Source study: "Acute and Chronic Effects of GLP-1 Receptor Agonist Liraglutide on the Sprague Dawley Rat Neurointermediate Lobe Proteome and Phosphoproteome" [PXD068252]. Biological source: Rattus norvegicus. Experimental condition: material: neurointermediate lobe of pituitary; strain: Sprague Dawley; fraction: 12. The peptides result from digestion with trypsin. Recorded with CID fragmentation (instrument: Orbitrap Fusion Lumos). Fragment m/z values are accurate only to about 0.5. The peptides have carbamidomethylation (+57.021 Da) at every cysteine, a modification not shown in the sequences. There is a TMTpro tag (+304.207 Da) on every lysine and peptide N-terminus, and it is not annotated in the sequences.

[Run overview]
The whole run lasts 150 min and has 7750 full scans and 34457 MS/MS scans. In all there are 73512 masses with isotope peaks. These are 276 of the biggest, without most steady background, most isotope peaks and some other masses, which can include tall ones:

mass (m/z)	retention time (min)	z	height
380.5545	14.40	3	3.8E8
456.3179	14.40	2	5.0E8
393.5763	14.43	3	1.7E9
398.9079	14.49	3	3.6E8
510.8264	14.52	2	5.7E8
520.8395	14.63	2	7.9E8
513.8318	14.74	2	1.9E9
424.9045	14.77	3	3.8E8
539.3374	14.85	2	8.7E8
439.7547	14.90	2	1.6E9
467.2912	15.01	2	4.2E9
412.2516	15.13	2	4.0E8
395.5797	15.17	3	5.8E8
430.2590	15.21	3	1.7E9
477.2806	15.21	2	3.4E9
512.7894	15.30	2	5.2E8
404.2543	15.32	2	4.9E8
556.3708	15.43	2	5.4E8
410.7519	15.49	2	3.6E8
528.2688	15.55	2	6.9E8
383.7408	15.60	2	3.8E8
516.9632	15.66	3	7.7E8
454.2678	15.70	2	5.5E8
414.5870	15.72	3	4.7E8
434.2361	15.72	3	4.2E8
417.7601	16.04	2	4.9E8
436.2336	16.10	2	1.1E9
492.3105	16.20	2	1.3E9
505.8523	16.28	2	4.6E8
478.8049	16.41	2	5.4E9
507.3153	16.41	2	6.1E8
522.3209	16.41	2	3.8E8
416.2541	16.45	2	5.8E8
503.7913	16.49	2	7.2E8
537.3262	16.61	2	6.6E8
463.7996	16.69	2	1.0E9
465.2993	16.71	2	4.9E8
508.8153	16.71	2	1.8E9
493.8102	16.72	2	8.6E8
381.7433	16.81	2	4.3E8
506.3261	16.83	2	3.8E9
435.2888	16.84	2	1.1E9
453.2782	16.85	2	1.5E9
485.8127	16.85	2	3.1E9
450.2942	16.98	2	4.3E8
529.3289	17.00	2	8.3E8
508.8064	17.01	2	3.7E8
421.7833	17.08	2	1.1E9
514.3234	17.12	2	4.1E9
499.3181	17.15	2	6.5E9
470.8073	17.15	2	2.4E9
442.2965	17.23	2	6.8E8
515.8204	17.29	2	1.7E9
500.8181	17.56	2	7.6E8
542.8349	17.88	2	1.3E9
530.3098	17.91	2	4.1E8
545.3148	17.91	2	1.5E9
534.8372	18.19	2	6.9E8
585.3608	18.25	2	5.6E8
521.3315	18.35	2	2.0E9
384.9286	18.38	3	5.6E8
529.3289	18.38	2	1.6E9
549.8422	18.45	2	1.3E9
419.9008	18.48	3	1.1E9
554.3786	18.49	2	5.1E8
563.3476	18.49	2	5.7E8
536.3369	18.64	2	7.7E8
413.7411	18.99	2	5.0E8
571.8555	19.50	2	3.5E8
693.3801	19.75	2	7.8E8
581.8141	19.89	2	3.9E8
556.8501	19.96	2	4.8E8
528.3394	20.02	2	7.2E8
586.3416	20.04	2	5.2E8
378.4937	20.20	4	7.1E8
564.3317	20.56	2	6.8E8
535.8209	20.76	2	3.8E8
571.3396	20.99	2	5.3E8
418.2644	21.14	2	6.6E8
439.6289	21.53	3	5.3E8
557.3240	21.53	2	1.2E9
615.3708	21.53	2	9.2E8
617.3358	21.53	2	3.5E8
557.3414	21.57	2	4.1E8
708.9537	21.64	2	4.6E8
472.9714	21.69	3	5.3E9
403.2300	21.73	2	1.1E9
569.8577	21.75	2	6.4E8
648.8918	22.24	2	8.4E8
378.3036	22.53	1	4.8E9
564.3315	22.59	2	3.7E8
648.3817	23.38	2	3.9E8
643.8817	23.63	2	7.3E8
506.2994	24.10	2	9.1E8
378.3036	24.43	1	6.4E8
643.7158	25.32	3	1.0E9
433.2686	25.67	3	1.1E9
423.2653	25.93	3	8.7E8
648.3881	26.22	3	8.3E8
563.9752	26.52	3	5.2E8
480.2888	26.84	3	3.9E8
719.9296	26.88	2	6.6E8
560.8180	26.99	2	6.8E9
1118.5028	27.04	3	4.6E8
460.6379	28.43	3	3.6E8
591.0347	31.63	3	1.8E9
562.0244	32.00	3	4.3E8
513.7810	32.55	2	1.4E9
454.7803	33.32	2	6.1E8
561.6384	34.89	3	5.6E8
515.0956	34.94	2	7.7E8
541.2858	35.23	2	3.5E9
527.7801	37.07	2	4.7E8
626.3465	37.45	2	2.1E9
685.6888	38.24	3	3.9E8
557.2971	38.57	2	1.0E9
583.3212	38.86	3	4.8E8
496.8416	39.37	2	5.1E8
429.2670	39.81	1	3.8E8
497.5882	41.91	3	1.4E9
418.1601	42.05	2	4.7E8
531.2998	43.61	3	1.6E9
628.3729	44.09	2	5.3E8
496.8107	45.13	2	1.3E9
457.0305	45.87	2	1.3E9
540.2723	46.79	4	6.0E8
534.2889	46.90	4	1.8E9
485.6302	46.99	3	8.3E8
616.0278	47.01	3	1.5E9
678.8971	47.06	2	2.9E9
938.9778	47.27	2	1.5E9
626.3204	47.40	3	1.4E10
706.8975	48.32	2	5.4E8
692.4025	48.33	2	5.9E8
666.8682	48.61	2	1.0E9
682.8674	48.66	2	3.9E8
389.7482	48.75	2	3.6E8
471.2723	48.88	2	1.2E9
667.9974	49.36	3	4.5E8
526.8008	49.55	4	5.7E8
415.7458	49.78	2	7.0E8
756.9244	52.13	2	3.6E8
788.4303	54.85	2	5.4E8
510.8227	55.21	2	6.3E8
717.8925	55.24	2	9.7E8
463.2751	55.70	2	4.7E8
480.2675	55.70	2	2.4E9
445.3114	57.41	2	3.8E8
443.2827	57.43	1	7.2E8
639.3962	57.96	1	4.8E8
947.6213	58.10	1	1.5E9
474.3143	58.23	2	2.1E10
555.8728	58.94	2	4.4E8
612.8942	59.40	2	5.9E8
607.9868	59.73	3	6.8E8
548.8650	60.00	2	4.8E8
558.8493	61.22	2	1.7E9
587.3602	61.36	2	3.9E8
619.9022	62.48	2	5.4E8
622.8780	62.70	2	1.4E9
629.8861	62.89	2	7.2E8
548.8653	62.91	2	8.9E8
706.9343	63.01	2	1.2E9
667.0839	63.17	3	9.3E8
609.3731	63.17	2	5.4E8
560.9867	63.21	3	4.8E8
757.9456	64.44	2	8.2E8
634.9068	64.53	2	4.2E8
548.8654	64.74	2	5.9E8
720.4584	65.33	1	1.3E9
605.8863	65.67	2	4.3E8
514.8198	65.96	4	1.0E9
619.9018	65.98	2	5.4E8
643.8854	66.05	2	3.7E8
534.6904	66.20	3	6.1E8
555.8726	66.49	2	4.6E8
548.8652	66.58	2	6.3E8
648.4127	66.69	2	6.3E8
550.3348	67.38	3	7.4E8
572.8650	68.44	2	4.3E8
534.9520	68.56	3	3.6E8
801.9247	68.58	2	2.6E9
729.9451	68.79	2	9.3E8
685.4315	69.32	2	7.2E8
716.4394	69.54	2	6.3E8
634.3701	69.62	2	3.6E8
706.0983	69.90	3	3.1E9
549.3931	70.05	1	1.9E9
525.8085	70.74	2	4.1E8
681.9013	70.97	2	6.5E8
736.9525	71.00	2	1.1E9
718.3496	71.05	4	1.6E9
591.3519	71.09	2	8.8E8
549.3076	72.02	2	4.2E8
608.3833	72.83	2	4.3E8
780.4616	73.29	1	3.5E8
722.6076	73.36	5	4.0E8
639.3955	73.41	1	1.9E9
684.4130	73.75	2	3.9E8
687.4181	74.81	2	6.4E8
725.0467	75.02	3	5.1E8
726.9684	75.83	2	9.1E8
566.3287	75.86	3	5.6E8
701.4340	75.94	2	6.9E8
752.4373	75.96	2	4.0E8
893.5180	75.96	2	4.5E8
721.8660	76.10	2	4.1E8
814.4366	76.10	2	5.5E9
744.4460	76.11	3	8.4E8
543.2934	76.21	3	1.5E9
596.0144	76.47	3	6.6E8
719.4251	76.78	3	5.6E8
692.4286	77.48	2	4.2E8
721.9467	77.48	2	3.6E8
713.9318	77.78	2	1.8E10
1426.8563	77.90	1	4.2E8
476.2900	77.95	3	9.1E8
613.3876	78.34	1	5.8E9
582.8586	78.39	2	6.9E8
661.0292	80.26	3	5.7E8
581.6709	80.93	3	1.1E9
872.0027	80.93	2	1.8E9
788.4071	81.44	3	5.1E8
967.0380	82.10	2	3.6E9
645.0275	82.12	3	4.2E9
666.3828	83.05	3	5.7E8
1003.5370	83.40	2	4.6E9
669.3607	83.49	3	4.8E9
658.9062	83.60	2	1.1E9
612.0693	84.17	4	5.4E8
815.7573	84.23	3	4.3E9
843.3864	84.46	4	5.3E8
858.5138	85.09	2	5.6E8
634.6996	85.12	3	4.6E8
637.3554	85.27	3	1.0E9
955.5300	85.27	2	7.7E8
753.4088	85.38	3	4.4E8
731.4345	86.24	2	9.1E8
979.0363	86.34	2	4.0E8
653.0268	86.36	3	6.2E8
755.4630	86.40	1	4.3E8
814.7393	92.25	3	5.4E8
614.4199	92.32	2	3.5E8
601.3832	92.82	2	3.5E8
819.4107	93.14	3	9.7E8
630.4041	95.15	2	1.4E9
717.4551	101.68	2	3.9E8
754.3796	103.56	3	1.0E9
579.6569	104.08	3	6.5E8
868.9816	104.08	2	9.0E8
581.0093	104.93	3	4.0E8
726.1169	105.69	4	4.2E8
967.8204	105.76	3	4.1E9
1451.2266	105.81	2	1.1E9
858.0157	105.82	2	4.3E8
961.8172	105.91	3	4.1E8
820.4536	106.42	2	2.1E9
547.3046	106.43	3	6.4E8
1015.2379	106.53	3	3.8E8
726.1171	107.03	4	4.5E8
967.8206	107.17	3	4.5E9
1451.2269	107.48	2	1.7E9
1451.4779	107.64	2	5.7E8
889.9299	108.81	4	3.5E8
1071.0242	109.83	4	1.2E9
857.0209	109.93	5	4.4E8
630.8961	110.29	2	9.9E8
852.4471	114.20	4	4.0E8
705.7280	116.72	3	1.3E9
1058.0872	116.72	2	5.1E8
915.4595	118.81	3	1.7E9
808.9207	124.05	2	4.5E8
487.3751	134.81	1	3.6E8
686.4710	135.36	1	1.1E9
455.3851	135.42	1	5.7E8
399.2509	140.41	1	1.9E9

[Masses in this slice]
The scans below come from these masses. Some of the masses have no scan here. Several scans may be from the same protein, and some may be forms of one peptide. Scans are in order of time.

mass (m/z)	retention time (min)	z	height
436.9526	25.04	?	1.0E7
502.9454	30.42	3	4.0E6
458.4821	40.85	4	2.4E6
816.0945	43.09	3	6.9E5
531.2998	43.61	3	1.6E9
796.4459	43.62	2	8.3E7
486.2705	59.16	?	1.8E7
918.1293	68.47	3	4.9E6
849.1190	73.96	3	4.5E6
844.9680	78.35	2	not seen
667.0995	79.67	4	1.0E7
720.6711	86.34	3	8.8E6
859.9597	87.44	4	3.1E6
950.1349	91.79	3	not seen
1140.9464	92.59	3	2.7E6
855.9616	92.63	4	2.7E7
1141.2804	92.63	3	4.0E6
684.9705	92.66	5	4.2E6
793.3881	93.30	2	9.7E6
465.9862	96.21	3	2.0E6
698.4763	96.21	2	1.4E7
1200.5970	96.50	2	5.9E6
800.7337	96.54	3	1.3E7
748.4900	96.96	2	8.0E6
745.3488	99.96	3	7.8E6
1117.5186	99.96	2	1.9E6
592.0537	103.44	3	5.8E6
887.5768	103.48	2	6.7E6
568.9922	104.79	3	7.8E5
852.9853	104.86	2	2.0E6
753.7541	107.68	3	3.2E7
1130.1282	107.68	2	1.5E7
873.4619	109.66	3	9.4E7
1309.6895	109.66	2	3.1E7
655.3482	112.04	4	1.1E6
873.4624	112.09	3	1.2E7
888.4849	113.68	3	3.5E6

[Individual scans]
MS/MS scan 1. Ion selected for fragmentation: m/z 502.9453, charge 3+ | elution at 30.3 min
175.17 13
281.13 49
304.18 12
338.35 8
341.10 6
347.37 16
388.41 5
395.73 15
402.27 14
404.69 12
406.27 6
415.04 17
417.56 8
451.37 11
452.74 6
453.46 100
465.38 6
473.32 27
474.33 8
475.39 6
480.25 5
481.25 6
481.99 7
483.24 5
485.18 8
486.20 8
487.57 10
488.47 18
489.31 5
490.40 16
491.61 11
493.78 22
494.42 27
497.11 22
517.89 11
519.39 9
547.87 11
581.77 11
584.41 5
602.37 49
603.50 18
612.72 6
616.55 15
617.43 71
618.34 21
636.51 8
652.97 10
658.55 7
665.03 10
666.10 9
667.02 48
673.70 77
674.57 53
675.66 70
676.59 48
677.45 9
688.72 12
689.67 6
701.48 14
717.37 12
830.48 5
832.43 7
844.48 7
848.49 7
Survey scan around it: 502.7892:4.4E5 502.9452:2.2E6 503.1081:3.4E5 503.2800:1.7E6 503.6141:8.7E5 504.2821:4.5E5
Candidate sequences:
  TLRDDEAGAVR	99%
Assigned peaks: 175.17 y1 | 338.35 b3^2 | 395.73 b4^2 | 402.27 y4 | 406.27 b1 | 453.46 b5^2 | 473.32 y5 | 474.33 y5 isotope | 497.11 precursor-H2O^3 | 517.89 b6^2 | 519.39 b2 | 581.77 b8^2 | 602.37 y6 | 603.50 y6 isotope | 617.43 b9^2 | 667.02 b10^2 | 717.37 y7 | 832.43 y8

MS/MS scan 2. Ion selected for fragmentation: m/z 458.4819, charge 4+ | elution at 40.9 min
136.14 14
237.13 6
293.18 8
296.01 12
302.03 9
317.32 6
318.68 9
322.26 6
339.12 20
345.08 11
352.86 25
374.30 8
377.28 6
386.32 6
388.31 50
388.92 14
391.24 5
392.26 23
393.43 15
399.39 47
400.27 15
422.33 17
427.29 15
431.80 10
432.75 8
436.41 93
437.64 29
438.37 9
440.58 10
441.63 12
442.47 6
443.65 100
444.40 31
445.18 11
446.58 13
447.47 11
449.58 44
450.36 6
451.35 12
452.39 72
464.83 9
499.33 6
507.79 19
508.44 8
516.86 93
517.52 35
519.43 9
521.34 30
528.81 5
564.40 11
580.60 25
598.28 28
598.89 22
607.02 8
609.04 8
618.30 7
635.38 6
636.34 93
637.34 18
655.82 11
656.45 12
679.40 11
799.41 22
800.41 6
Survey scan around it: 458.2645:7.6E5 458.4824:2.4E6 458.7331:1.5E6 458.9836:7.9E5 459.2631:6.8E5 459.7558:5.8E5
Candidate sequences:
  SEDYEQAAAHIHR	99%
Assigned peaks: 136.14 immonium Y | 302.03 y8^3 | 317.32 y5^2 | 345.08 y9^3 | 352.86 y6^2 | 388.31 y7^2 | 392.26 b1 | 399.39 y10^3 | 452.39 y8^2 | 516.86 y9^2 | 521.34 b2 | 528.81 b6^2 | 564.40 b7^2 | 598.28 y10^2 | 618.30 b3-H2O | 635.38 b9^2 | 636.34 b3 | 637.34 b3 isotope | 655.82 y11^2 | 799.41 b4 | 800.41 b4 isotope

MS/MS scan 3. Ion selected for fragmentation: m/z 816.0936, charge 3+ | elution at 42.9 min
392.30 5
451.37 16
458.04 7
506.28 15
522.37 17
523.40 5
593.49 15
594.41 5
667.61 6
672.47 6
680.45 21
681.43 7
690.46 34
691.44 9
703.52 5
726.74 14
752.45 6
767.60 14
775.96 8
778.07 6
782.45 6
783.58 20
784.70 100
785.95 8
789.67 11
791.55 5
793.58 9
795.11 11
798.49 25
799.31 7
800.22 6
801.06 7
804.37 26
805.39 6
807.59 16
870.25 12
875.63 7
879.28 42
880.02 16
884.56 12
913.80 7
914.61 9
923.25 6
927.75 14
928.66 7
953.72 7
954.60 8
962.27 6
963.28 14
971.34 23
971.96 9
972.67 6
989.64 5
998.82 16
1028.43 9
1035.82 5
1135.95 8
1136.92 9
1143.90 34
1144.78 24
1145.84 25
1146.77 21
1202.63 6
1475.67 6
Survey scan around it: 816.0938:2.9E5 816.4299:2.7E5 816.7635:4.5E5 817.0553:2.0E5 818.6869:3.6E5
Candidate sequences:
  SNPSPPSAAMGSSGPHSAAK	99%
Assigned peaks: 392.30 b1 | 451.37 y1 | 458.04 y6^2 | 506.28 b2 | 522.37 y2 | 523.40 y2 isotope | 593.49 y3 | 594.41 y3 isotope | 667.61 y11^2 | 672.47 b4-H2O | 680.45 y4 | 681.43 y4 isotope | 690.46 b4 | 691.44 b4 isotope | 879.28 y16^2 | 884.56 b6 | 914.61 y6 | 927.75 b17^2 | 963.28 b18^2 | 971.34 y18^2 | 989.64 b19-H2O^2 | 998.82 b19^2 | 1028.43 y19^2 | 1145.84 y9 | 1146.77 y9 isotope | 1202.63 y10

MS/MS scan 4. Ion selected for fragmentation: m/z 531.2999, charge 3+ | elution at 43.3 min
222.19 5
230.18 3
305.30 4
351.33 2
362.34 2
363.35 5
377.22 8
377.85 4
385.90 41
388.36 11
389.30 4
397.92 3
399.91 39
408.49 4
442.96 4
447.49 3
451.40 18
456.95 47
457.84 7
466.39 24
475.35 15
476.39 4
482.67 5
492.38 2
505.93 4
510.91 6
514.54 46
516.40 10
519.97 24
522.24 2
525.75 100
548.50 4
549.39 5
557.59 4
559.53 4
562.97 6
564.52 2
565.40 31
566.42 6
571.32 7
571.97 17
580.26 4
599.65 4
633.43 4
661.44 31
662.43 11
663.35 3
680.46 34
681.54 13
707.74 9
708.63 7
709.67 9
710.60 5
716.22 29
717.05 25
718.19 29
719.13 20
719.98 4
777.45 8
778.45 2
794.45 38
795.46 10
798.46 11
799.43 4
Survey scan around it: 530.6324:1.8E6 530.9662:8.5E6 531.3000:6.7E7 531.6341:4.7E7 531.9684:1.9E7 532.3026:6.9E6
Candidate sequences:
  GIWHNDNK	99%
Assigned peaks: 362.34 b1 | 397.92 y4^2 | 399.91 b4^2 | 451.40 y1 | 456.95 b5^2 | 466.39 y5^2 | 475.35 b2 | 476.39 b2 isotope | 514.54 b6^2 | 565.40 y2 | 566.42 y2 isotope | 571.32 b7^2 | 633.43 a3 | 661.44 b3 | 680.46 y3 | 681.54 y3 isotope | 794.45 y4 | 795.46 y4 isotope | 798.46 b4 | 799.43 b4 isotope

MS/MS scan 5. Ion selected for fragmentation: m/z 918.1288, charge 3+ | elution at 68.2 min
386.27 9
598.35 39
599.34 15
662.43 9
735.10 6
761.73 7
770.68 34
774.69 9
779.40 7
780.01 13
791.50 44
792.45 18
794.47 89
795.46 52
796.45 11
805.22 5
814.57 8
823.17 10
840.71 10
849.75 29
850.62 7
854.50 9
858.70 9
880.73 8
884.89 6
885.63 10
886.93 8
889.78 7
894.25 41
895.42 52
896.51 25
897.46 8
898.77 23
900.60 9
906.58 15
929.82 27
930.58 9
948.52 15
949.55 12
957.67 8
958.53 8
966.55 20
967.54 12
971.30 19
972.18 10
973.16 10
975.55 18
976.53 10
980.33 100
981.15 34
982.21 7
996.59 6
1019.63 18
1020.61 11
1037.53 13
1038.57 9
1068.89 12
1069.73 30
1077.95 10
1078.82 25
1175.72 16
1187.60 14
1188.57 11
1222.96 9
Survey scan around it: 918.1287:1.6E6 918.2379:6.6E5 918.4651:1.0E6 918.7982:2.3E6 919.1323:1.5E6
Candidate sequences:
  AGTQEPSPDPTTASAAATPVPDGGPR	99%
Assigned peaks: 386.27 y4 | 598.35 y6 | 599.34 y6 isotope | 662.43 b4 | 735.10 y16^2 | 770.68 b13-H2O^2 | 779.40 b13^2 | 791.50 b5 | 792.45 b5 isotope | 794.47 y8 | 795.46 y8 isotope | 823.17 b14^2 | 858.70 b15^2 | 884.89 b16-H2O^2 | 889.78 y19^2 | 894.25 b16^2 | 895.42 y9 | 896.51 y9 isotope | 929.82 b17^2 | 948.52 y10-H2O | 957.67 b7-H2O | 958.53 b7-NH3 | 966.55 y10 | 967.54 y10 isotope | 975.55 b7 | 976.53 b7 isotope | 980.33 b18^2 | 1019.63 b19-H2O^2 or y11-H2O | 1037.53 y11 | 1038.57 y11 isotope | 1187.60 b9 | 1188.57 b9 isotope

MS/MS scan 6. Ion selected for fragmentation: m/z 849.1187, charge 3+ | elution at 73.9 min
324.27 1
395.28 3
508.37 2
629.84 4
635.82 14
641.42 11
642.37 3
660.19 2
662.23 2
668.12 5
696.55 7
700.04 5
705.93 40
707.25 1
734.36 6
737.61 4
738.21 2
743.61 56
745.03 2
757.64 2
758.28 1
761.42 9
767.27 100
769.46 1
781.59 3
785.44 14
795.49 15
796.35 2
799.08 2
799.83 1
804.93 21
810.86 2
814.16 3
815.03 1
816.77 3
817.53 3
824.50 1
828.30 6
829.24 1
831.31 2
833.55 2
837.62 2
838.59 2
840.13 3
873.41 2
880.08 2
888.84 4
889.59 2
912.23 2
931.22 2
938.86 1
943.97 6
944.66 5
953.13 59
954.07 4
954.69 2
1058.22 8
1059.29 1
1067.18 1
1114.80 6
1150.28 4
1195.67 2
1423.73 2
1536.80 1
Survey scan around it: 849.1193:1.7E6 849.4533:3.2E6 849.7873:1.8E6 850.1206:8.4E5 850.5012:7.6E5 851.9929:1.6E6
Candidate sequences:
  HEEKGENENTQPLLALD	99%
Assigned peaks: 635.82 b11^3 | 641.42 y6 | 642.37 y6 isotope | 660.19 b6^2 | 668.12 b12^3 | 705.93 b13^3 | 743.61 b14^3 | 761.42 b15-H2O^3 or b15-NH3^3 | 767.27 b15^3 | 781.59 b8^2 | 804.93 b16^3 | 880.08 b10-H2O^2 | 888.84 b10^2 | 943.97 b11-H2O^2 | 953.13 b11^2 | 1058.22 b13^2 | 1150.28 b15^2

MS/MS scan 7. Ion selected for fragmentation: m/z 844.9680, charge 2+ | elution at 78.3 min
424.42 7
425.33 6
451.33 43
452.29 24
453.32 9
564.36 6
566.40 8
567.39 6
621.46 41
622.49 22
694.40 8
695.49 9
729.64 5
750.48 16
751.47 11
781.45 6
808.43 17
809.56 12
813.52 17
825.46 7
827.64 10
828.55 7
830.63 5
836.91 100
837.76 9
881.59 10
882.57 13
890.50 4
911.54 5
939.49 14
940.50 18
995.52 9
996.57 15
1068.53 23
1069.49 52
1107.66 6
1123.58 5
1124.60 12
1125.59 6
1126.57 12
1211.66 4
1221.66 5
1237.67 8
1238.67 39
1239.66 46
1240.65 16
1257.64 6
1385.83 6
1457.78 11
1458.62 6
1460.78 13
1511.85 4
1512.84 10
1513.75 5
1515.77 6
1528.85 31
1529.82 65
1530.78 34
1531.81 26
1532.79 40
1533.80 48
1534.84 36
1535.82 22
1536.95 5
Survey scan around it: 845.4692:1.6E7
Candidate sequences:
  FNQNMEGLK	99%
Assigned peaks: 424.42 a1 | 451.33 y1 | 452.29 b1 | 453.32 b1 isotope | 564.36 y2 | 566.40 b2 | 621.46 y3 | 622.49 y3 isotope | 694.40 b3 | 750.48 y4 | 808.43 b4 | 836.91 precursor-NH3^2 | 881.59 y5 | 911.54 a5 | 939.49 b5 | 995.52 y6 | 1068.53 b6 | 1107.66 b7-H2O | 1123.58 y7 | 1125.59 b7 | 1221.66 b8-NH3 | 1237.67 y8 | 1238.67 b8

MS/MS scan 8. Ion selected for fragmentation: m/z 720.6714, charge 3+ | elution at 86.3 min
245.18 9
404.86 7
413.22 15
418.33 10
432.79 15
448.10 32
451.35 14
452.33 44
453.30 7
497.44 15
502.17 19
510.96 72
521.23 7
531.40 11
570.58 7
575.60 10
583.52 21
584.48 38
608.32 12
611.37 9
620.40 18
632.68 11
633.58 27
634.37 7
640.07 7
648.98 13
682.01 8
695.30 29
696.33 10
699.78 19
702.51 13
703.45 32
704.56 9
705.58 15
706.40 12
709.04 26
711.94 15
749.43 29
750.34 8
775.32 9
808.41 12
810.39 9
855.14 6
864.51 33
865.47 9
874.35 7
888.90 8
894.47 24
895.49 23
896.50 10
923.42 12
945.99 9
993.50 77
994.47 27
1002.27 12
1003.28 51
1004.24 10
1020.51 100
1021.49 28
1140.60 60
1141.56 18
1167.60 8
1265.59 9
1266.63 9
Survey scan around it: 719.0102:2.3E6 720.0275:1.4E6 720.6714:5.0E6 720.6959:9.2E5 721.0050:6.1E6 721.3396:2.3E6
Candidate sequences:
  FPAEDEFPDLSSHNNH	99%
Assigned peaks: 404.86 y7^2 | 452.33 b1 | 497.44 b6^2 | 510.96 y9^2 | 521.23 y4 | 531.40 b2-H2O | 570.58 y15^3 | 584.48 y10^2 | 608.32 y5 | 620.40 b3 | 648.98 y11^2 | 695.30 y6 | 696.33 y6 isotope | 749.43 b4 | 750.34 b4 isotope | 808.41 y7 | 855.14 y15^2 | 864.51 b5 | 865.47 b5 isotope | 888.90 b13^2 | 923.42 y8 | 945.99 b14^2 | 993.50 b6 | 994.47 b6 isotope | 1003.28 b15^2 | 1020.51 y9 | 1021.49 y9 isotope | 1140.60 b7 | 1141.56 b7 isotope | 1167.60 y10

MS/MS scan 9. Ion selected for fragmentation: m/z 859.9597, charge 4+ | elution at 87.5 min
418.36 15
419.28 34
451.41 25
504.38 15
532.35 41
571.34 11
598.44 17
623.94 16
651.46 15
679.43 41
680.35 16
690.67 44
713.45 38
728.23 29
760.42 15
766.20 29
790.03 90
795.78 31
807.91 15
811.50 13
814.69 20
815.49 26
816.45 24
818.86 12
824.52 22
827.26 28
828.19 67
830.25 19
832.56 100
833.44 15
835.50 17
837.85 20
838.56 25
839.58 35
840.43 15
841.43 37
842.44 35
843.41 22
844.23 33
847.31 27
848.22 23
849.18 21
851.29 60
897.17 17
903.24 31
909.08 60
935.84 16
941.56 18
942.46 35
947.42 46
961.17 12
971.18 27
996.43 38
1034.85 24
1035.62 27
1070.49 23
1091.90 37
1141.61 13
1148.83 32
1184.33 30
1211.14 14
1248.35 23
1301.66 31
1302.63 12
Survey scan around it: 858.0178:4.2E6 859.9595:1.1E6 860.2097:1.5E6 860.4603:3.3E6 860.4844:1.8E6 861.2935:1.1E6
Candidate sequences:
  LQEHLRPYATDLQAQINAQTQDM[+15.9949]K	99%
Assigned peaks: 418.36 b1 | 451.41 y1 | 571.34 y7^2 | 598.44 y2 | 690.67 b15^3 | 713.45 y3 | 728.23 b16^3 | 790.03 b18^3 | 841.43 y4 | 909.08 b21^3 | 935.84 b13^2 | 942.46 y5 | 947.42 b22^3 | 971.18 b14^2 | 996.43 b23^3 | 1070.49 y6 | 1091.90 b16^2 | 1141.61 y7 | 1148.83 b17^2 | 1184.33 b18^2 | 1248.35 b19^2

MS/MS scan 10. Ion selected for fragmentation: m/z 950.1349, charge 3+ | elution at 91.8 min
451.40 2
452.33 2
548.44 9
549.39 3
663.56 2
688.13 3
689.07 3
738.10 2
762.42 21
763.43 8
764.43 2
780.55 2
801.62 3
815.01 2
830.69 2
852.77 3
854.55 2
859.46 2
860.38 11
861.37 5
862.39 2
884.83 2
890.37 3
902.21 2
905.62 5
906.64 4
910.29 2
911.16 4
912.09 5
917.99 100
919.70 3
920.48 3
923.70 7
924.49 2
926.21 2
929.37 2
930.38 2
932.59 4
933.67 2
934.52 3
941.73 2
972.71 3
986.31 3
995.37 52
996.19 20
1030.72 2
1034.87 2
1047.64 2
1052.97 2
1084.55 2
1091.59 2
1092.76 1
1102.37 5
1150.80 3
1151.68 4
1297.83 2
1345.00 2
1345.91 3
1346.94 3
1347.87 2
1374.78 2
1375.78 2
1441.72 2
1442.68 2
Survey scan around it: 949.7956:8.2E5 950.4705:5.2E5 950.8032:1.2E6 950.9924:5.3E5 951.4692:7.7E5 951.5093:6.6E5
Candidate sequences:
  CLS[+79.9663]DPGPHPEPGEGEPFIPK	95%
Assigned peaks: 548.44 y2 | 549.39 y2 isotope | 688.13 y10^2 | 689.07 b10-H3PO4^2 | 762.42 b4-H3PO4 | 763.43 b4-H3PO4 isotope | 815.01 b12^2 | 830.69 b13-H3PO4^2 | 860.38 b4 | 861.37 b4 isotope | 905.62 y5 | 923.70 b15-H3PO4^2 | 995.37 y16^2 | 1102.37 b18-H3PO4^2

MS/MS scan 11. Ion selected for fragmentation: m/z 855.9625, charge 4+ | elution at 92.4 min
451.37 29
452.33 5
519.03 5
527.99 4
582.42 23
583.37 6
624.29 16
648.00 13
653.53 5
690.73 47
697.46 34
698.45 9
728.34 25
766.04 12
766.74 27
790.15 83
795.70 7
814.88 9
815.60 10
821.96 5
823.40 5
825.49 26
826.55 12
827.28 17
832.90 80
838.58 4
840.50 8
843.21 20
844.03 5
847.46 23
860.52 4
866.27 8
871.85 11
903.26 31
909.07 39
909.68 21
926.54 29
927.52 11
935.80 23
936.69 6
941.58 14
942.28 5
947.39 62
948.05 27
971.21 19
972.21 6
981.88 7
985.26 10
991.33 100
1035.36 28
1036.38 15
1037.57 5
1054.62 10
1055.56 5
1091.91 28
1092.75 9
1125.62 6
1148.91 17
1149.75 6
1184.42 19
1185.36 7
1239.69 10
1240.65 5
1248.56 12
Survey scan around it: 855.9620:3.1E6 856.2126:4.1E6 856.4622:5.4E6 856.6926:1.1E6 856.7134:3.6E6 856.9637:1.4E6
Relative to scan 9, the neutral mass is about 15.99 Da lighter. Recurring here: that scan's b16^2, b16^3, b17^2, b18^2, b18^3, b21^3, b22^3 and y1. Moved by the same mass, divided by the ion's charge: that scan's b23^3 to 991.33, y2 to 582.42, y3 to 697.46, y4 to 825.49, y5 to 926.54.
Candidate sequences:
  LQEHLRPYATDLQAQINAQTQDMK	99%
Assigned peaks: 451.37 y1 | 452.33 y1 isotope | 527.99 y6^2 | 582.42 y2 | 583.37 y2 isotope | 624.29 b13^3 | 648.00 b14^3 | 690.73 b15^3 | 697.46 y3 | 698.45 y3 isotope | 728.34 b16^3 | 790.15 b18^3 | 825.49 y4 | 826.55 y4 isotope | 832.90 y19^3 or b19^3 | 840.50 y12^2 | 871.85 b12^2 | 909.07 b21^3 | 926.54 y5 | 927.52 y5 isotope | 935.80 b13^2 | 947.39 b22^3 | 971.21 b14^2 | 991.33 b23^3 | 1035.36 b15^2 | 1054.62 y6 | 1055.56 y6 isotope | 1091.91 b16^2 | 1125.62 y7 | 1148.91 b17^2 | 1184.42 b18^2 | 1239.69 y8 | 1240.65 y8 isotope | 1248.56 b19^2 or y19^2

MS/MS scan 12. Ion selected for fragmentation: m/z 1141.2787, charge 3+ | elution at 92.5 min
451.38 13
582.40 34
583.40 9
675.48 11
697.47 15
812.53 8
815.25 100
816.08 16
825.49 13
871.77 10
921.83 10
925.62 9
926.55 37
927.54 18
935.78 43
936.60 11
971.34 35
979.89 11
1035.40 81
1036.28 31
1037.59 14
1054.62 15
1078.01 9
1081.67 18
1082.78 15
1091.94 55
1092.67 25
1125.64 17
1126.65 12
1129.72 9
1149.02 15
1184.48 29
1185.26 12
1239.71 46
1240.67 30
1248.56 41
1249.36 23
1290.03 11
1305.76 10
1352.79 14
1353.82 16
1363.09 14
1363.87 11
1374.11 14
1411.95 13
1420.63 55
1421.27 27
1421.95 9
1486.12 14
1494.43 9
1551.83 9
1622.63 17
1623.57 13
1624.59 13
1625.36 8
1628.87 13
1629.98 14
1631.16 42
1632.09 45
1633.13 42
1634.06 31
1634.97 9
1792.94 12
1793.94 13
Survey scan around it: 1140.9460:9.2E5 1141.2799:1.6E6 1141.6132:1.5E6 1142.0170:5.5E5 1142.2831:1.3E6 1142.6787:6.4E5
Relative to scan 11, the neutral mass is about 0.99 Da heavier. The peaks in common include that scan's y1, y2, y3, y4, y5, y6, y7 and y8.
Candidate sequences:
  LQEHLRPYATDLQ[+0.9840]AQINAQTQDMK	50%
  LQEHLR[+0.9840]PYATDLQAQINAQTQDMK	15%
  LQEHLRPYATDLQAQIN[+0.9840]AQTQDMK	15%
  LQEHLRPYATDLQAQ[+0.9840]INAQTQDMK	5%
These differ only in where the modification sits.
Assigned peaks for the leading candidate: 451.38 y1 | 582.40 y2 | 583.40 y2 isotope | 675.48 b3 | 697.47 y3 | 812.53 b4 | 815.25 b11^2 | 825.49 y4 | 871.77 b12^2 | 925.62 b5 | 926.55 y5 | 927.54 y5 isotope | 935.78 b13^2 | 971.34 b14^2 | 1035.40 b15^2 | 1037.59 y6-NH3 | 1054.62 y6 | 1081.67 b6 | 1082.78 b6 isotope | 1091.94 b16^2 | 1125.64 y7 | 1126.65 y7 isotope | 1149.02 b17^2 | 1239.71 y8 | 1240.67 y8 isotope | 1248.56 b19^2 | 1305.76 y20^2 | 1352.79 y9 | 1374.11 y21^2 | 1411.95 b22-H2O^2 | 1420.63 b22^2 | 1551.83 y11 | 1628.87 b11 | 1629.98 b11 isotope

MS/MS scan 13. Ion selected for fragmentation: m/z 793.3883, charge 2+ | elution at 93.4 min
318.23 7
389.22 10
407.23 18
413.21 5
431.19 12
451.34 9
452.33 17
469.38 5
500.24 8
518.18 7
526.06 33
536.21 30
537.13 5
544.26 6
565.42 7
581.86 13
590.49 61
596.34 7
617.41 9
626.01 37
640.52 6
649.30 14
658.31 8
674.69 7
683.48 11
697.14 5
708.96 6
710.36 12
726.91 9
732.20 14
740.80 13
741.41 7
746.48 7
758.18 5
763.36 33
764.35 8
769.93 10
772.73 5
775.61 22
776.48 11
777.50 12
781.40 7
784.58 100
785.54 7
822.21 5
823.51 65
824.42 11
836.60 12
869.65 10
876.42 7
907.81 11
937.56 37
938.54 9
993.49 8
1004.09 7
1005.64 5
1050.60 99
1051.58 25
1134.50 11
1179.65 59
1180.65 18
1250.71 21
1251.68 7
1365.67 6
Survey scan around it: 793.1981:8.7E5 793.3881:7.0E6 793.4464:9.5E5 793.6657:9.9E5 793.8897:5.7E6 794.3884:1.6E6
Candidate sequences:
  FGSNINLEADDS	99%
Assigned peaks: 318.23 y3-H2O | 389.22 y4-H2O | 407.23 y4 | 452.33 b1 | 518.18 y5-H2O | 536.21 y5 | 537.13 y5 isotope | 596.34 b3 | 649.30 y6 | 710.36 b4 | 763.36 y7 | 764.35 y7 isotope | 784.58 precursor-H2O^2 | 823.51 b5 | 824.42 b5 isotope | 876.42 y8 | 937.56 b6 | 938.54 b6 isotope | 1050.60 b7 | 1051.58 b7 isotope | 1134.50 y11 | 1179.65 b8 | 1180.65 b8 isotope | 1250.71 b9 | 1251.68 b9 isotope | 1365.67 b10

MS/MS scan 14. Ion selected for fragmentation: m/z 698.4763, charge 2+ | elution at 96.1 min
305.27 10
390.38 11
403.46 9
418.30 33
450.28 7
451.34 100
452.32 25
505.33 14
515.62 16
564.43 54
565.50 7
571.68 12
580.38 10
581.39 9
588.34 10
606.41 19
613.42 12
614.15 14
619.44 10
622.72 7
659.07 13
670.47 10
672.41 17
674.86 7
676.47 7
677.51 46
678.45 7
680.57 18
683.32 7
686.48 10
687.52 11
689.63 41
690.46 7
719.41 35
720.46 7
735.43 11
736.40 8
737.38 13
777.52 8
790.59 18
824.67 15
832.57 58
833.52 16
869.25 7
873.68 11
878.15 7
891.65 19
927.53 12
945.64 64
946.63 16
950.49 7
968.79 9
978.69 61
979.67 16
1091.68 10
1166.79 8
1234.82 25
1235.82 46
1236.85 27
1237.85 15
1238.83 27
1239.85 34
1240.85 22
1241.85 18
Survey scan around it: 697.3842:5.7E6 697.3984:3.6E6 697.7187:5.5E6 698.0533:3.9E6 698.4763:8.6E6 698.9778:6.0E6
Candidate sequences:
  LSTLLIK	99%
Assigned peaks: 390.38 a1 | 418.30 b1 | 451.34 y1 | 452.32 y1 isotope | 505.33 b2 | 564.43 y2 | 565.50 y2 isotope | 588.34 b3-H2O | 606.41 b3 | 677.51 y3 | 678.45 y3 isotope | 689.63 precursor-H2O^2 | 719.41 b4 | 720.46 b4 isotope | 790.59 y4 | 832.57 b5 | 833.52 b5 isotope | 873.68 y5-H2O | 891.65 y5 | 945.64 b6 | 946.63 b6 isotope | 978.69 y6 | 979.67 y6 isotope

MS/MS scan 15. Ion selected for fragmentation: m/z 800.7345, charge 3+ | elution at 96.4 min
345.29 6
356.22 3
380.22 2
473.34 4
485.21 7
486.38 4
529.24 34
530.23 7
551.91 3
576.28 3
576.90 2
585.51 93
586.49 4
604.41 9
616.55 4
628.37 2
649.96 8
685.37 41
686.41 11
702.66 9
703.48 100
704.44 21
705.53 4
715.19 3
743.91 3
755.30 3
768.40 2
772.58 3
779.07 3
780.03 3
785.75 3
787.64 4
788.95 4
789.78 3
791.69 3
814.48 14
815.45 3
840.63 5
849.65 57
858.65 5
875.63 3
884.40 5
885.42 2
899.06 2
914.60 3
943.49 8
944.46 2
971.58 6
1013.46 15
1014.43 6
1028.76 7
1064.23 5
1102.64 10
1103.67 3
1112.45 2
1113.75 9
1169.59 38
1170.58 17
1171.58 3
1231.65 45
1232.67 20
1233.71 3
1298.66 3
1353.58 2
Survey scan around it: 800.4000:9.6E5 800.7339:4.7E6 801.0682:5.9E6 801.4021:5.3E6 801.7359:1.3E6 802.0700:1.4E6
Candidate sequences:
  WIVPGGGMEPEEEPDGAAVR	99%
Assigned peaks: 345.29 y3 | 473.34 y5 | 585.51 y11^2 | 604.41 b2 | 649.96 y12^2 | 685.37 y7 | 686.41 y7 isotope | 703.48 b3 | 704.44 b3 isotope | 743.91 y14^2 | 814.48 y8 | 815.45 y8 isotope | 849.65 y17^2 | 899.06 y18^2 | 914.60 b6 | 943.49 y9 | 944.46 y9 isotope | 971.58 b7 | 1064.23 b18^2 | 1102.64 b8 | 1103.67 b8 isotope | 1113.75 b19^2 | 1169.59 y11 | 1170.58 y11 isotope | 1231.65 b9 | 1232.67 b9 isotope | 1298.66 y12

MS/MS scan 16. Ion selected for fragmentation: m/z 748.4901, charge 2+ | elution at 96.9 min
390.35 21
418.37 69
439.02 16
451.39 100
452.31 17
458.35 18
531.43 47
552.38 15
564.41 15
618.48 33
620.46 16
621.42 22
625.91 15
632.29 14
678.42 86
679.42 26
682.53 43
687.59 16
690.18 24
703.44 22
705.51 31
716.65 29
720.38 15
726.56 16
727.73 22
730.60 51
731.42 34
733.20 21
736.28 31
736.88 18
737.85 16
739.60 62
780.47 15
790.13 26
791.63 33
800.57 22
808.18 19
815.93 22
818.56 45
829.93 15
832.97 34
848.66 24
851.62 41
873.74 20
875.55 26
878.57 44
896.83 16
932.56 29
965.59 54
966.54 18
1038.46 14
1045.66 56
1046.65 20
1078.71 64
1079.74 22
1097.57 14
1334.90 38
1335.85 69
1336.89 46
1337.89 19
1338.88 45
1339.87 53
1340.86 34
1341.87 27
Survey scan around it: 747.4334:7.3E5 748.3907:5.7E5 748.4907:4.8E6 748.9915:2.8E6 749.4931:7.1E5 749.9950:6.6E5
Candidate sequences:
  LLSSLGGIK	99%
Assigned peaks: 390.35 a1 | 418.37 b1 | 451.39 y1 | 452.31 y1 isotope | 531.43 b2 | 564.41 y2 | 618.48 b3 | 621.42 y3 | 678.42 y4 | 679.42 y4 isotope | 705.51 b4 | 739.60 precursor-H2O^2 | 791.63 y5 | 800.57 b5-H2O | 818.56 b5 | 875.55 b6 | 878.57 y6 | 932.56 b7 | 965.59 y7 | 966.54 y7 isotope | 1045.66 b8 | 1046.65 b8 isotope | 1078.71 y8 | 1079.74 y8 isotope

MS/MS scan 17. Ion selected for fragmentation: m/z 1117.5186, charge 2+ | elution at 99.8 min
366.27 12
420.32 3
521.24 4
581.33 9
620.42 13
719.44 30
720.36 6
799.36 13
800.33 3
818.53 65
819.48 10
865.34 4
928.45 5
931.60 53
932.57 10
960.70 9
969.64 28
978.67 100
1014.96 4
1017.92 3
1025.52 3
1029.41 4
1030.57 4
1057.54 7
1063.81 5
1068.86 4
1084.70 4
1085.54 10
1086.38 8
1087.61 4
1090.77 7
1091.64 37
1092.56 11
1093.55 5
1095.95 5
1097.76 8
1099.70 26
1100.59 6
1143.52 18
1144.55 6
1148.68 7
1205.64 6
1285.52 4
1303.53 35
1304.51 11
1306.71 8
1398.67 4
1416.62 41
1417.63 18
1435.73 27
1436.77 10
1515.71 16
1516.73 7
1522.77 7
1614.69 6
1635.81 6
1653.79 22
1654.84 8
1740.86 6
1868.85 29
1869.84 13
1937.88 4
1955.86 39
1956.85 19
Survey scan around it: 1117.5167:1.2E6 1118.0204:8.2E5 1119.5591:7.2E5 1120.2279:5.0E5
Candidate sequences:
  DAEVVLCGGTESMSQSPY	99%
Assigned peaks: 366.27 y3 | 420.32 b1 | 581.33 y5 | 620.42 b3 | 719.44 b4 | 720.36 b4 isotope | 799.36 y7 | 800.33 y7 isotope | 818.53 b5 | 819.48 b5 isotope | 928.45 y8 | 931.60 b6 | 932.57 b6 isotope | 1029.41 y9 | 1091.64 b7 | 1092.56 b7 isotope | 1143.52 y11 | 1144.55 y11 isotope | 1148.68 b8 | 1205.64 b9 | 1285.52 y12-H2O | 1303.53 y12 | 1304.51 y12 isotope | 1306.71 b10 | 1398.67 y13-H2O | 1416.62 y13 | 1417.63 y13 isotope | 1435.73 b11 | 1436.77 b11 isotope | 1515.71 y14 | 1516.73 y14 isotope | 1522.77 b12 | 1614.69 y15 | 1635.81 b13-H2O | 1653.79 b13 | 1654.84 b13 isotope | 1740.86 b14 | 1868.85 b15 | 1869.84 b15 isotope | 1937.88 b16-H2O | 1955.86 b16 | 1956.85 b16 isotope

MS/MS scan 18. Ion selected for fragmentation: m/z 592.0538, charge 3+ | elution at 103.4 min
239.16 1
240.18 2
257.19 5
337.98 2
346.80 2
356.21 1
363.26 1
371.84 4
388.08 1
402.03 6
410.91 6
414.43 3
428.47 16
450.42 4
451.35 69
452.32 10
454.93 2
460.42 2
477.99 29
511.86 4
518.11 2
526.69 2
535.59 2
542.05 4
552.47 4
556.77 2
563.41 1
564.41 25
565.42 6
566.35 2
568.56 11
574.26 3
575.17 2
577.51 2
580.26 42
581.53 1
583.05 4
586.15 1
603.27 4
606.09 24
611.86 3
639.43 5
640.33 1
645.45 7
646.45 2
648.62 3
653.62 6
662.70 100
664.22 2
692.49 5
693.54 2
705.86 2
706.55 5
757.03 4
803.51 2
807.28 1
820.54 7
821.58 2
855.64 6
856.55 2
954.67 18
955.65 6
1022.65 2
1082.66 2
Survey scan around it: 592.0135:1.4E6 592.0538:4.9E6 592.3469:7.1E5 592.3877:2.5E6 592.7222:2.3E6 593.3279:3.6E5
Candidate sequences:
  LLNPLVQQLK	99%
Assigned peaks: 410.91 y4^2 | 428.47 b5^2 | 451.35 y1 | 452.32 y1 isotope | 460.42 y5^2 | 477.99 b6^2 | 542.05 b7^2 | 564.41 y2 | 606.09 b8^2 | 645.45 b3 | 646.45 b3 isotope | 653.62 b9-H2O^2 | 662.70 b9^2 | 692.49 y3 | 693.54 y3 isotope | 820.54 y4 | 821.58 y4 isotope | 855.64 b5 | 856.55 b5 isotope | 954.67 b6 | 955.65 b6 isotope

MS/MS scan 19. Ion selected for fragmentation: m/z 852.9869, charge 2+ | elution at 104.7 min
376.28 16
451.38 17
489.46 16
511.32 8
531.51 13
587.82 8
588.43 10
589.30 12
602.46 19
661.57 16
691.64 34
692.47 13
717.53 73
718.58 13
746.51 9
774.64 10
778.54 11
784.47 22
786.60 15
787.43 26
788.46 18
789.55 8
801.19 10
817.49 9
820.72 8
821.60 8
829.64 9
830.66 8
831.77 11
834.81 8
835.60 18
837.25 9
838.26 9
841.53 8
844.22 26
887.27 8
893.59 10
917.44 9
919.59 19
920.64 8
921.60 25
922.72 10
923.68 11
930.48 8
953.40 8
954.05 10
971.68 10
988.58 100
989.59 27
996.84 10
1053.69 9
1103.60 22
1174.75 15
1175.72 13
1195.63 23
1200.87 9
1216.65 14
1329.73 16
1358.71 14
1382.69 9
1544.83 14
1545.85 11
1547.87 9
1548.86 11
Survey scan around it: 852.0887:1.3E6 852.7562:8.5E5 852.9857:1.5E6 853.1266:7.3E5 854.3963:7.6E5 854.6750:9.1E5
Candidate sequences:
  ALIDGFPGVLENR	99%
Assigned peaks: 376.28 b1 | 489.46 b2 | 602.46 b3 | 717.53 b4 | 718.58 b4 isotope | 746.51 a5 | 774.64 b5 | 784.47 y7 | 844.22 precursor-H2O^2 | 893.59 a6 | 921.60 b6 | 922.72 b6 isotope | 988.58 y9 | 989.59 y9 isotope | 1103.60 y10 | 1174.75 b9 | 1175.72 b9 isotope | 1216.65 y11 | 1329.73 y12

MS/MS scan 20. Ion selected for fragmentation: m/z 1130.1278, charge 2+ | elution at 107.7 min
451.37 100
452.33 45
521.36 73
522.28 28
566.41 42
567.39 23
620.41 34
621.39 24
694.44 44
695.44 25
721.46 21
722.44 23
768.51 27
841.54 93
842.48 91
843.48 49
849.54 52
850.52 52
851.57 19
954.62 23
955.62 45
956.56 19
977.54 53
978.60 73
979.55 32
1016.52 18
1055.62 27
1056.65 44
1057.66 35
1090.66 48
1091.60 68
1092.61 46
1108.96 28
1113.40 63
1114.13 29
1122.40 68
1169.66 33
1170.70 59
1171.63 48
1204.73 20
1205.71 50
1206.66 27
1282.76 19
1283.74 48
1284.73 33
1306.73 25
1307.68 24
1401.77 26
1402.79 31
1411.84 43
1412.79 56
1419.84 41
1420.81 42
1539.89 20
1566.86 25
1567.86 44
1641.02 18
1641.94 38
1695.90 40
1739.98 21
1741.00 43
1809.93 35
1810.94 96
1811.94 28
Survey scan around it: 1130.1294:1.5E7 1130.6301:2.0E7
Candidate sequences:
  TDVTQQLNTLFQDK	99%
Assigned peaks: 451.37 y1 | 521.36 b2 | 522.28 b2 isotope | 566.41 y2 | 620.41 b3 | 694.44 y3 | 695.44 y3 isotope | 721.46 b4 | 841.54 y4 | 849.54 b5 | 954.62 y5 | 977.54 b6 | 1055.62 y6 | 1090.66 b7 | 1169.66 y7 | 1204.73 b8 | 1282.76 y8 | 1401.77 b10-NH3

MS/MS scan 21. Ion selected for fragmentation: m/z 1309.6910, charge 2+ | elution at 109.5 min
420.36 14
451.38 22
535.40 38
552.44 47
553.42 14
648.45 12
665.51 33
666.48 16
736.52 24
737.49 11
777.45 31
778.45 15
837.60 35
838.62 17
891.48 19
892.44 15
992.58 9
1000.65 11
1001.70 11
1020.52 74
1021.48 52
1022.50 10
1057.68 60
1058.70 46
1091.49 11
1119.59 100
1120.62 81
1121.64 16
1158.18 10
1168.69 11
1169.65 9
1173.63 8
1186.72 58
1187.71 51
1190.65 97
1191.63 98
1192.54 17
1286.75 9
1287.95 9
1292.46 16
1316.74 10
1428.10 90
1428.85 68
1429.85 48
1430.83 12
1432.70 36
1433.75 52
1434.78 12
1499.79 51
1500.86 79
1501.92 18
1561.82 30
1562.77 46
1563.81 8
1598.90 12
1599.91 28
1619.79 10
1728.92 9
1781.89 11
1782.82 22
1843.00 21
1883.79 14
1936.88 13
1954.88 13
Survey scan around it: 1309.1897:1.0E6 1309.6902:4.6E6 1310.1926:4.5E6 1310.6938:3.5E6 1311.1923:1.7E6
Candidate sequences:
  DDLENEVALEEGYTALTK	99%
Assigned peaks: 420.36 b1 | 451.38 y1 | 535.40 b2 | 552.44 y2 | 553.42 y2 isotope | 648.45 b3 | 665.51 y3 | 666.48 y3 isotope | 736.52 y4 | 737.49 y4 isotope | 777.45 b4 | 778.45 b4 isotope | 837.60 y5 | 838.62 y5 isotope | 891.48 b5 | 992.58 a6 | 1000.65 y6 | 1020.52 b6 | 1021.48 b6 isotope | 1057.68 y7 | 1058.70 y7 isotope | 1119.59 b7 | 1120.62 b7 isotope | 1168.69 y8-H2O | 1173.63 b8-NH3 | 1186.72 y8 | 1187.71 y8 isotope | 1190.65 b8 | 1286.75 b9-NH3 | 1287.95 b9-NH3 isotope | 1428.85 y10 | 1429.85 y10 isotope | 1432.70 b10 | 1499.79 y11 | 1561.82 b11 | 1598.90 y12 | 1781.89 b13 | 1936.88 b15-NH3

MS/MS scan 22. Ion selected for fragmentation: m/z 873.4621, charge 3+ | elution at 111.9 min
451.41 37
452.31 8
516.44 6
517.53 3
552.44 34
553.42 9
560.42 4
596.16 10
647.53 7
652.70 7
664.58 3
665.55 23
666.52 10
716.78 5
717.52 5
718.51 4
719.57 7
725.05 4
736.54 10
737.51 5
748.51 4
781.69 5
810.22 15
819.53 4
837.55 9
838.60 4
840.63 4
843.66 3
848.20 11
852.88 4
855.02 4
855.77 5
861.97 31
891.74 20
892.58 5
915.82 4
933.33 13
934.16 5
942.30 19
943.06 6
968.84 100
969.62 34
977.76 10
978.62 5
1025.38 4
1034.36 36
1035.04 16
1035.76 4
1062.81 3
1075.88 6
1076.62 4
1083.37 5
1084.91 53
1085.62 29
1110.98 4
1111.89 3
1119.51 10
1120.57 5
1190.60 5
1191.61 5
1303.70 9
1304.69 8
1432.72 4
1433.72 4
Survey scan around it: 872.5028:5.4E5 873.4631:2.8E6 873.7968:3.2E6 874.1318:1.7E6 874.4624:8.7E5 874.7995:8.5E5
The same neutral mass as scan 21, in a different charge state, but 2 min later. The peaks in common include scan 21's b7, b8, b10, y1, y2, y3, y4 and y5.
Candidate sequences:
  DDLENEVALEEGYTALTK	99%
Assigned peaks: 451.41 y1 | 452.31 y1 isotope | 552.44 y2 | 553.42 y2 isotope | 647.53 y3-H2O | 665.55 y3 | 666.52 y3 isotope | 719.57 y4-NH3 | 736.54 y4 | 737.51 y4 isotope | 810.22 b12^2 | 819.53 y5-H2O | 837.55 y5 | 838.60 y5 isotope | 891.74 b13^2 | 942.30 b14^2 | 968.84 b15-H2O^2 | 977.76 b15^2 | 1034.36 b16^2 | 1084.91 b17^2 | 1119.51 b7 | 1120.57 b7 isotope | 1190.60 b8 | 1191.61 b8 isotope | 1303.70 b9 | 1304.69 b9 isotope | 1432.72 b10

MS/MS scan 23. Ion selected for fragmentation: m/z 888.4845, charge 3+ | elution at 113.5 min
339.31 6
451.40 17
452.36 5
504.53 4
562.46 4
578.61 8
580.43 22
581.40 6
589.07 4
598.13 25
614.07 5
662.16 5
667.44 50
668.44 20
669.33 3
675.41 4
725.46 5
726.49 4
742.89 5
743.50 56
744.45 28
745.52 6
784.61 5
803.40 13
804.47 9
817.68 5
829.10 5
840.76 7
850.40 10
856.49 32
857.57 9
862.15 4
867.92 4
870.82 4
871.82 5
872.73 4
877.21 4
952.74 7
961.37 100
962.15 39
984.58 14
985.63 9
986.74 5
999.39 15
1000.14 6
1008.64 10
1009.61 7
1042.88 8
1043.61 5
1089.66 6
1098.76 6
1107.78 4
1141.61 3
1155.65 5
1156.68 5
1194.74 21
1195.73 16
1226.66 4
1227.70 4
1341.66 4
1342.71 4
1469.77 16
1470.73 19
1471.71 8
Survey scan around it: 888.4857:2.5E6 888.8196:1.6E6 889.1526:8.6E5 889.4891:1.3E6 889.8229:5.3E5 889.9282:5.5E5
Candidate sequences:
  AAGYPPFFADQPIQIYEK	99%
Assigned peaks: 451.40 y1 | 452.36 y1 isotope | 562.46 y2-H2O | 578.61 b8^2 | 580.43 y2 | 581.40 y2 isotope | 598.13 y7^2 | 614.07 b9^2 | 667.44 b4 | 668.44 b4 isotope | 725.46 y3-H2O | 743.50 y3 | 744.45 y3 isotope | 856.49 y4 | 857.57 y4 isotope | 961.37 b15^2 | 984.58 y5 | 985.63 y5 isotope | 999.39 y14^2 | 1008.64 b7 | 1009.61 b7 isotope | 1042.88 b16^2 | 1155.65 b8 | 1194.74 y7 | 1195.73 y7 isotope | 1226.66 b9 | 1341.66 b10 | 1469.77 b11

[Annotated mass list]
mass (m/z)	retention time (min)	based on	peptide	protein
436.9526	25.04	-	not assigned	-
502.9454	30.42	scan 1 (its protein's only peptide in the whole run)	TLRDDEAGAVR	Tapbpl (rests on one peptide)
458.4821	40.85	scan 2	SEDYEQAAAHIHR	Cog4
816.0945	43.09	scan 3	SNPSPPSAAMGSSGPHSAAK	Nup214
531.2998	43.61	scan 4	GIWHNDNK	Ckb (or a close relative)
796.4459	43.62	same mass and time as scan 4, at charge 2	GIWHNDNK	Ckb (or a close relative)
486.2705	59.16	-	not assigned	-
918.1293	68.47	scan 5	AGTQEPSPDPTTASAAATPVPDGGPR	Wnk2
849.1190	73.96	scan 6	HEEKGENENTQPLLALD	Clvs1
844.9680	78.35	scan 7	FNQNMEGLK	Apoa4
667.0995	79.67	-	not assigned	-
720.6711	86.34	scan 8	FPAEDEFPDLSSHNNH	Ckb
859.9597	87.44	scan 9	LQEHLRPYATDLQAQINAQTQDM[+15.9949]K	Apoa4
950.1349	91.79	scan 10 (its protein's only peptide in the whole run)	CLS[+79.9663]DPGPHPEPGEGEPFIPK	Slc9a1 (rests on one peptide)
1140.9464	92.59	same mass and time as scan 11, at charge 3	LQEHLRPYATDLQAQINAQTQDMK	Apoa4
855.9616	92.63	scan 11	LQEHLRPYATDLQAQINAQTQDMK	Apoa4
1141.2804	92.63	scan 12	LQEHLRPYATDLQ[+0.9840]AQINAQTQDMK (site uncertain)	Apoa4
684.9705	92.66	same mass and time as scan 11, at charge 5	LQEHLRPYATDLQAQINAQTQDMK	Apoa4
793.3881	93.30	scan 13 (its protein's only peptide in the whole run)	FGSNINLEADDS	Pfdn4 (rests on one peptide)
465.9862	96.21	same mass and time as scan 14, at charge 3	LSTLLIK	Gcn1
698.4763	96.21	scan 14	LSTLLIK	Gcn1
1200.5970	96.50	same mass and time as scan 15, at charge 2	WIVPGGGMEPEEEPDGAAVR	Nudt11
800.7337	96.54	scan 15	WIVPGGGMEPEEEPDGAAVR	Nudt11
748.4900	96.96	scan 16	LLSSLGGIK	Gcn1
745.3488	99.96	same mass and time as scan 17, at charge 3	DAEVVLCGGTESMSQSPY	Acaa2
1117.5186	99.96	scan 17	DAEVVLCGGTESMSQSPY	Acaa2
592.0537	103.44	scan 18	LLNPLVQQLK	Wnk2
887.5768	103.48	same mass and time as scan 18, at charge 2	LLNPLVQQLK	Wnk2
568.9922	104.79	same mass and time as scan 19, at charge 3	ALIDGFPGVLENR	Clvs1
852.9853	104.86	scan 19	ALIDGFPGVLENR	Clvs1
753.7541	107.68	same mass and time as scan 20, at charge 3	TDVTQQLNTLFQDK	Apoa4
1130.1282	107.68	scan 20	TDVTQQLNTLFQDK	Apoa4
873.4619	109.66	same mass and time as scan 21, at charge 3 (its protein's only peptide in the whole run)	DDLENEVALEEGYTALTK	Pdyn (rests on one peptide)
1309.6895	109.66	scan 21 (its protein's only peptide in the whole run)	DDLENEVALEEGYTALTK	Pdyn (rests on one peptide)
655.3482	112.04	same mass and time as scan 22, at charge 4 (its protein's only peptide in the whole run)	DDLENEVALEEGYTALTK	Pdyn (rests on one peptide)
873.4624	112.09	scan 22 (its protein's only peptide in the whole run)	DDLENEVALEEGYTALTK	Pdyn (rests on one peptide)
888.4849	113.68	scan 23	AAGYPPFFADQPIQIYEK	Prkacb (or a close relative)

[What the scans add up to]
- Scans 4 and 8: 2 peptides of Creatine kinase B-type (Ckb, P07335). These scans cover residues 14-29 and 216-223 of its 381 residues. 1 of the peptides could also come from a close relative.
- Scans 5 and 18: 2 peptides of non-specific serine/threonine protein kinase (Wnk2, A0A0G2KAS8). These scans cover residues 119-144 and 1908-1917 of its 2153 residues.
- Scans 6 and 19: 2 peptides of Clavesin-1 (Clvs1, A6JFQ6). These scans cover residues 121-133 and 338-354 of its 354 residues.
- Scans 7, 9, 11, 12 and 20: 3 peptides of Apolipoprotein A-IV (Apoa4, P02651). These scans cover residues 52-65, 131-154 and 190-198 of its 391 residues.
- Scans 14 and 16: 2 peptides of Stalled ribosome sensor GCN1 (Gcn1, F1LRI5). These scans cover residues 591-599 and 2551-2557 of its 2671 residues.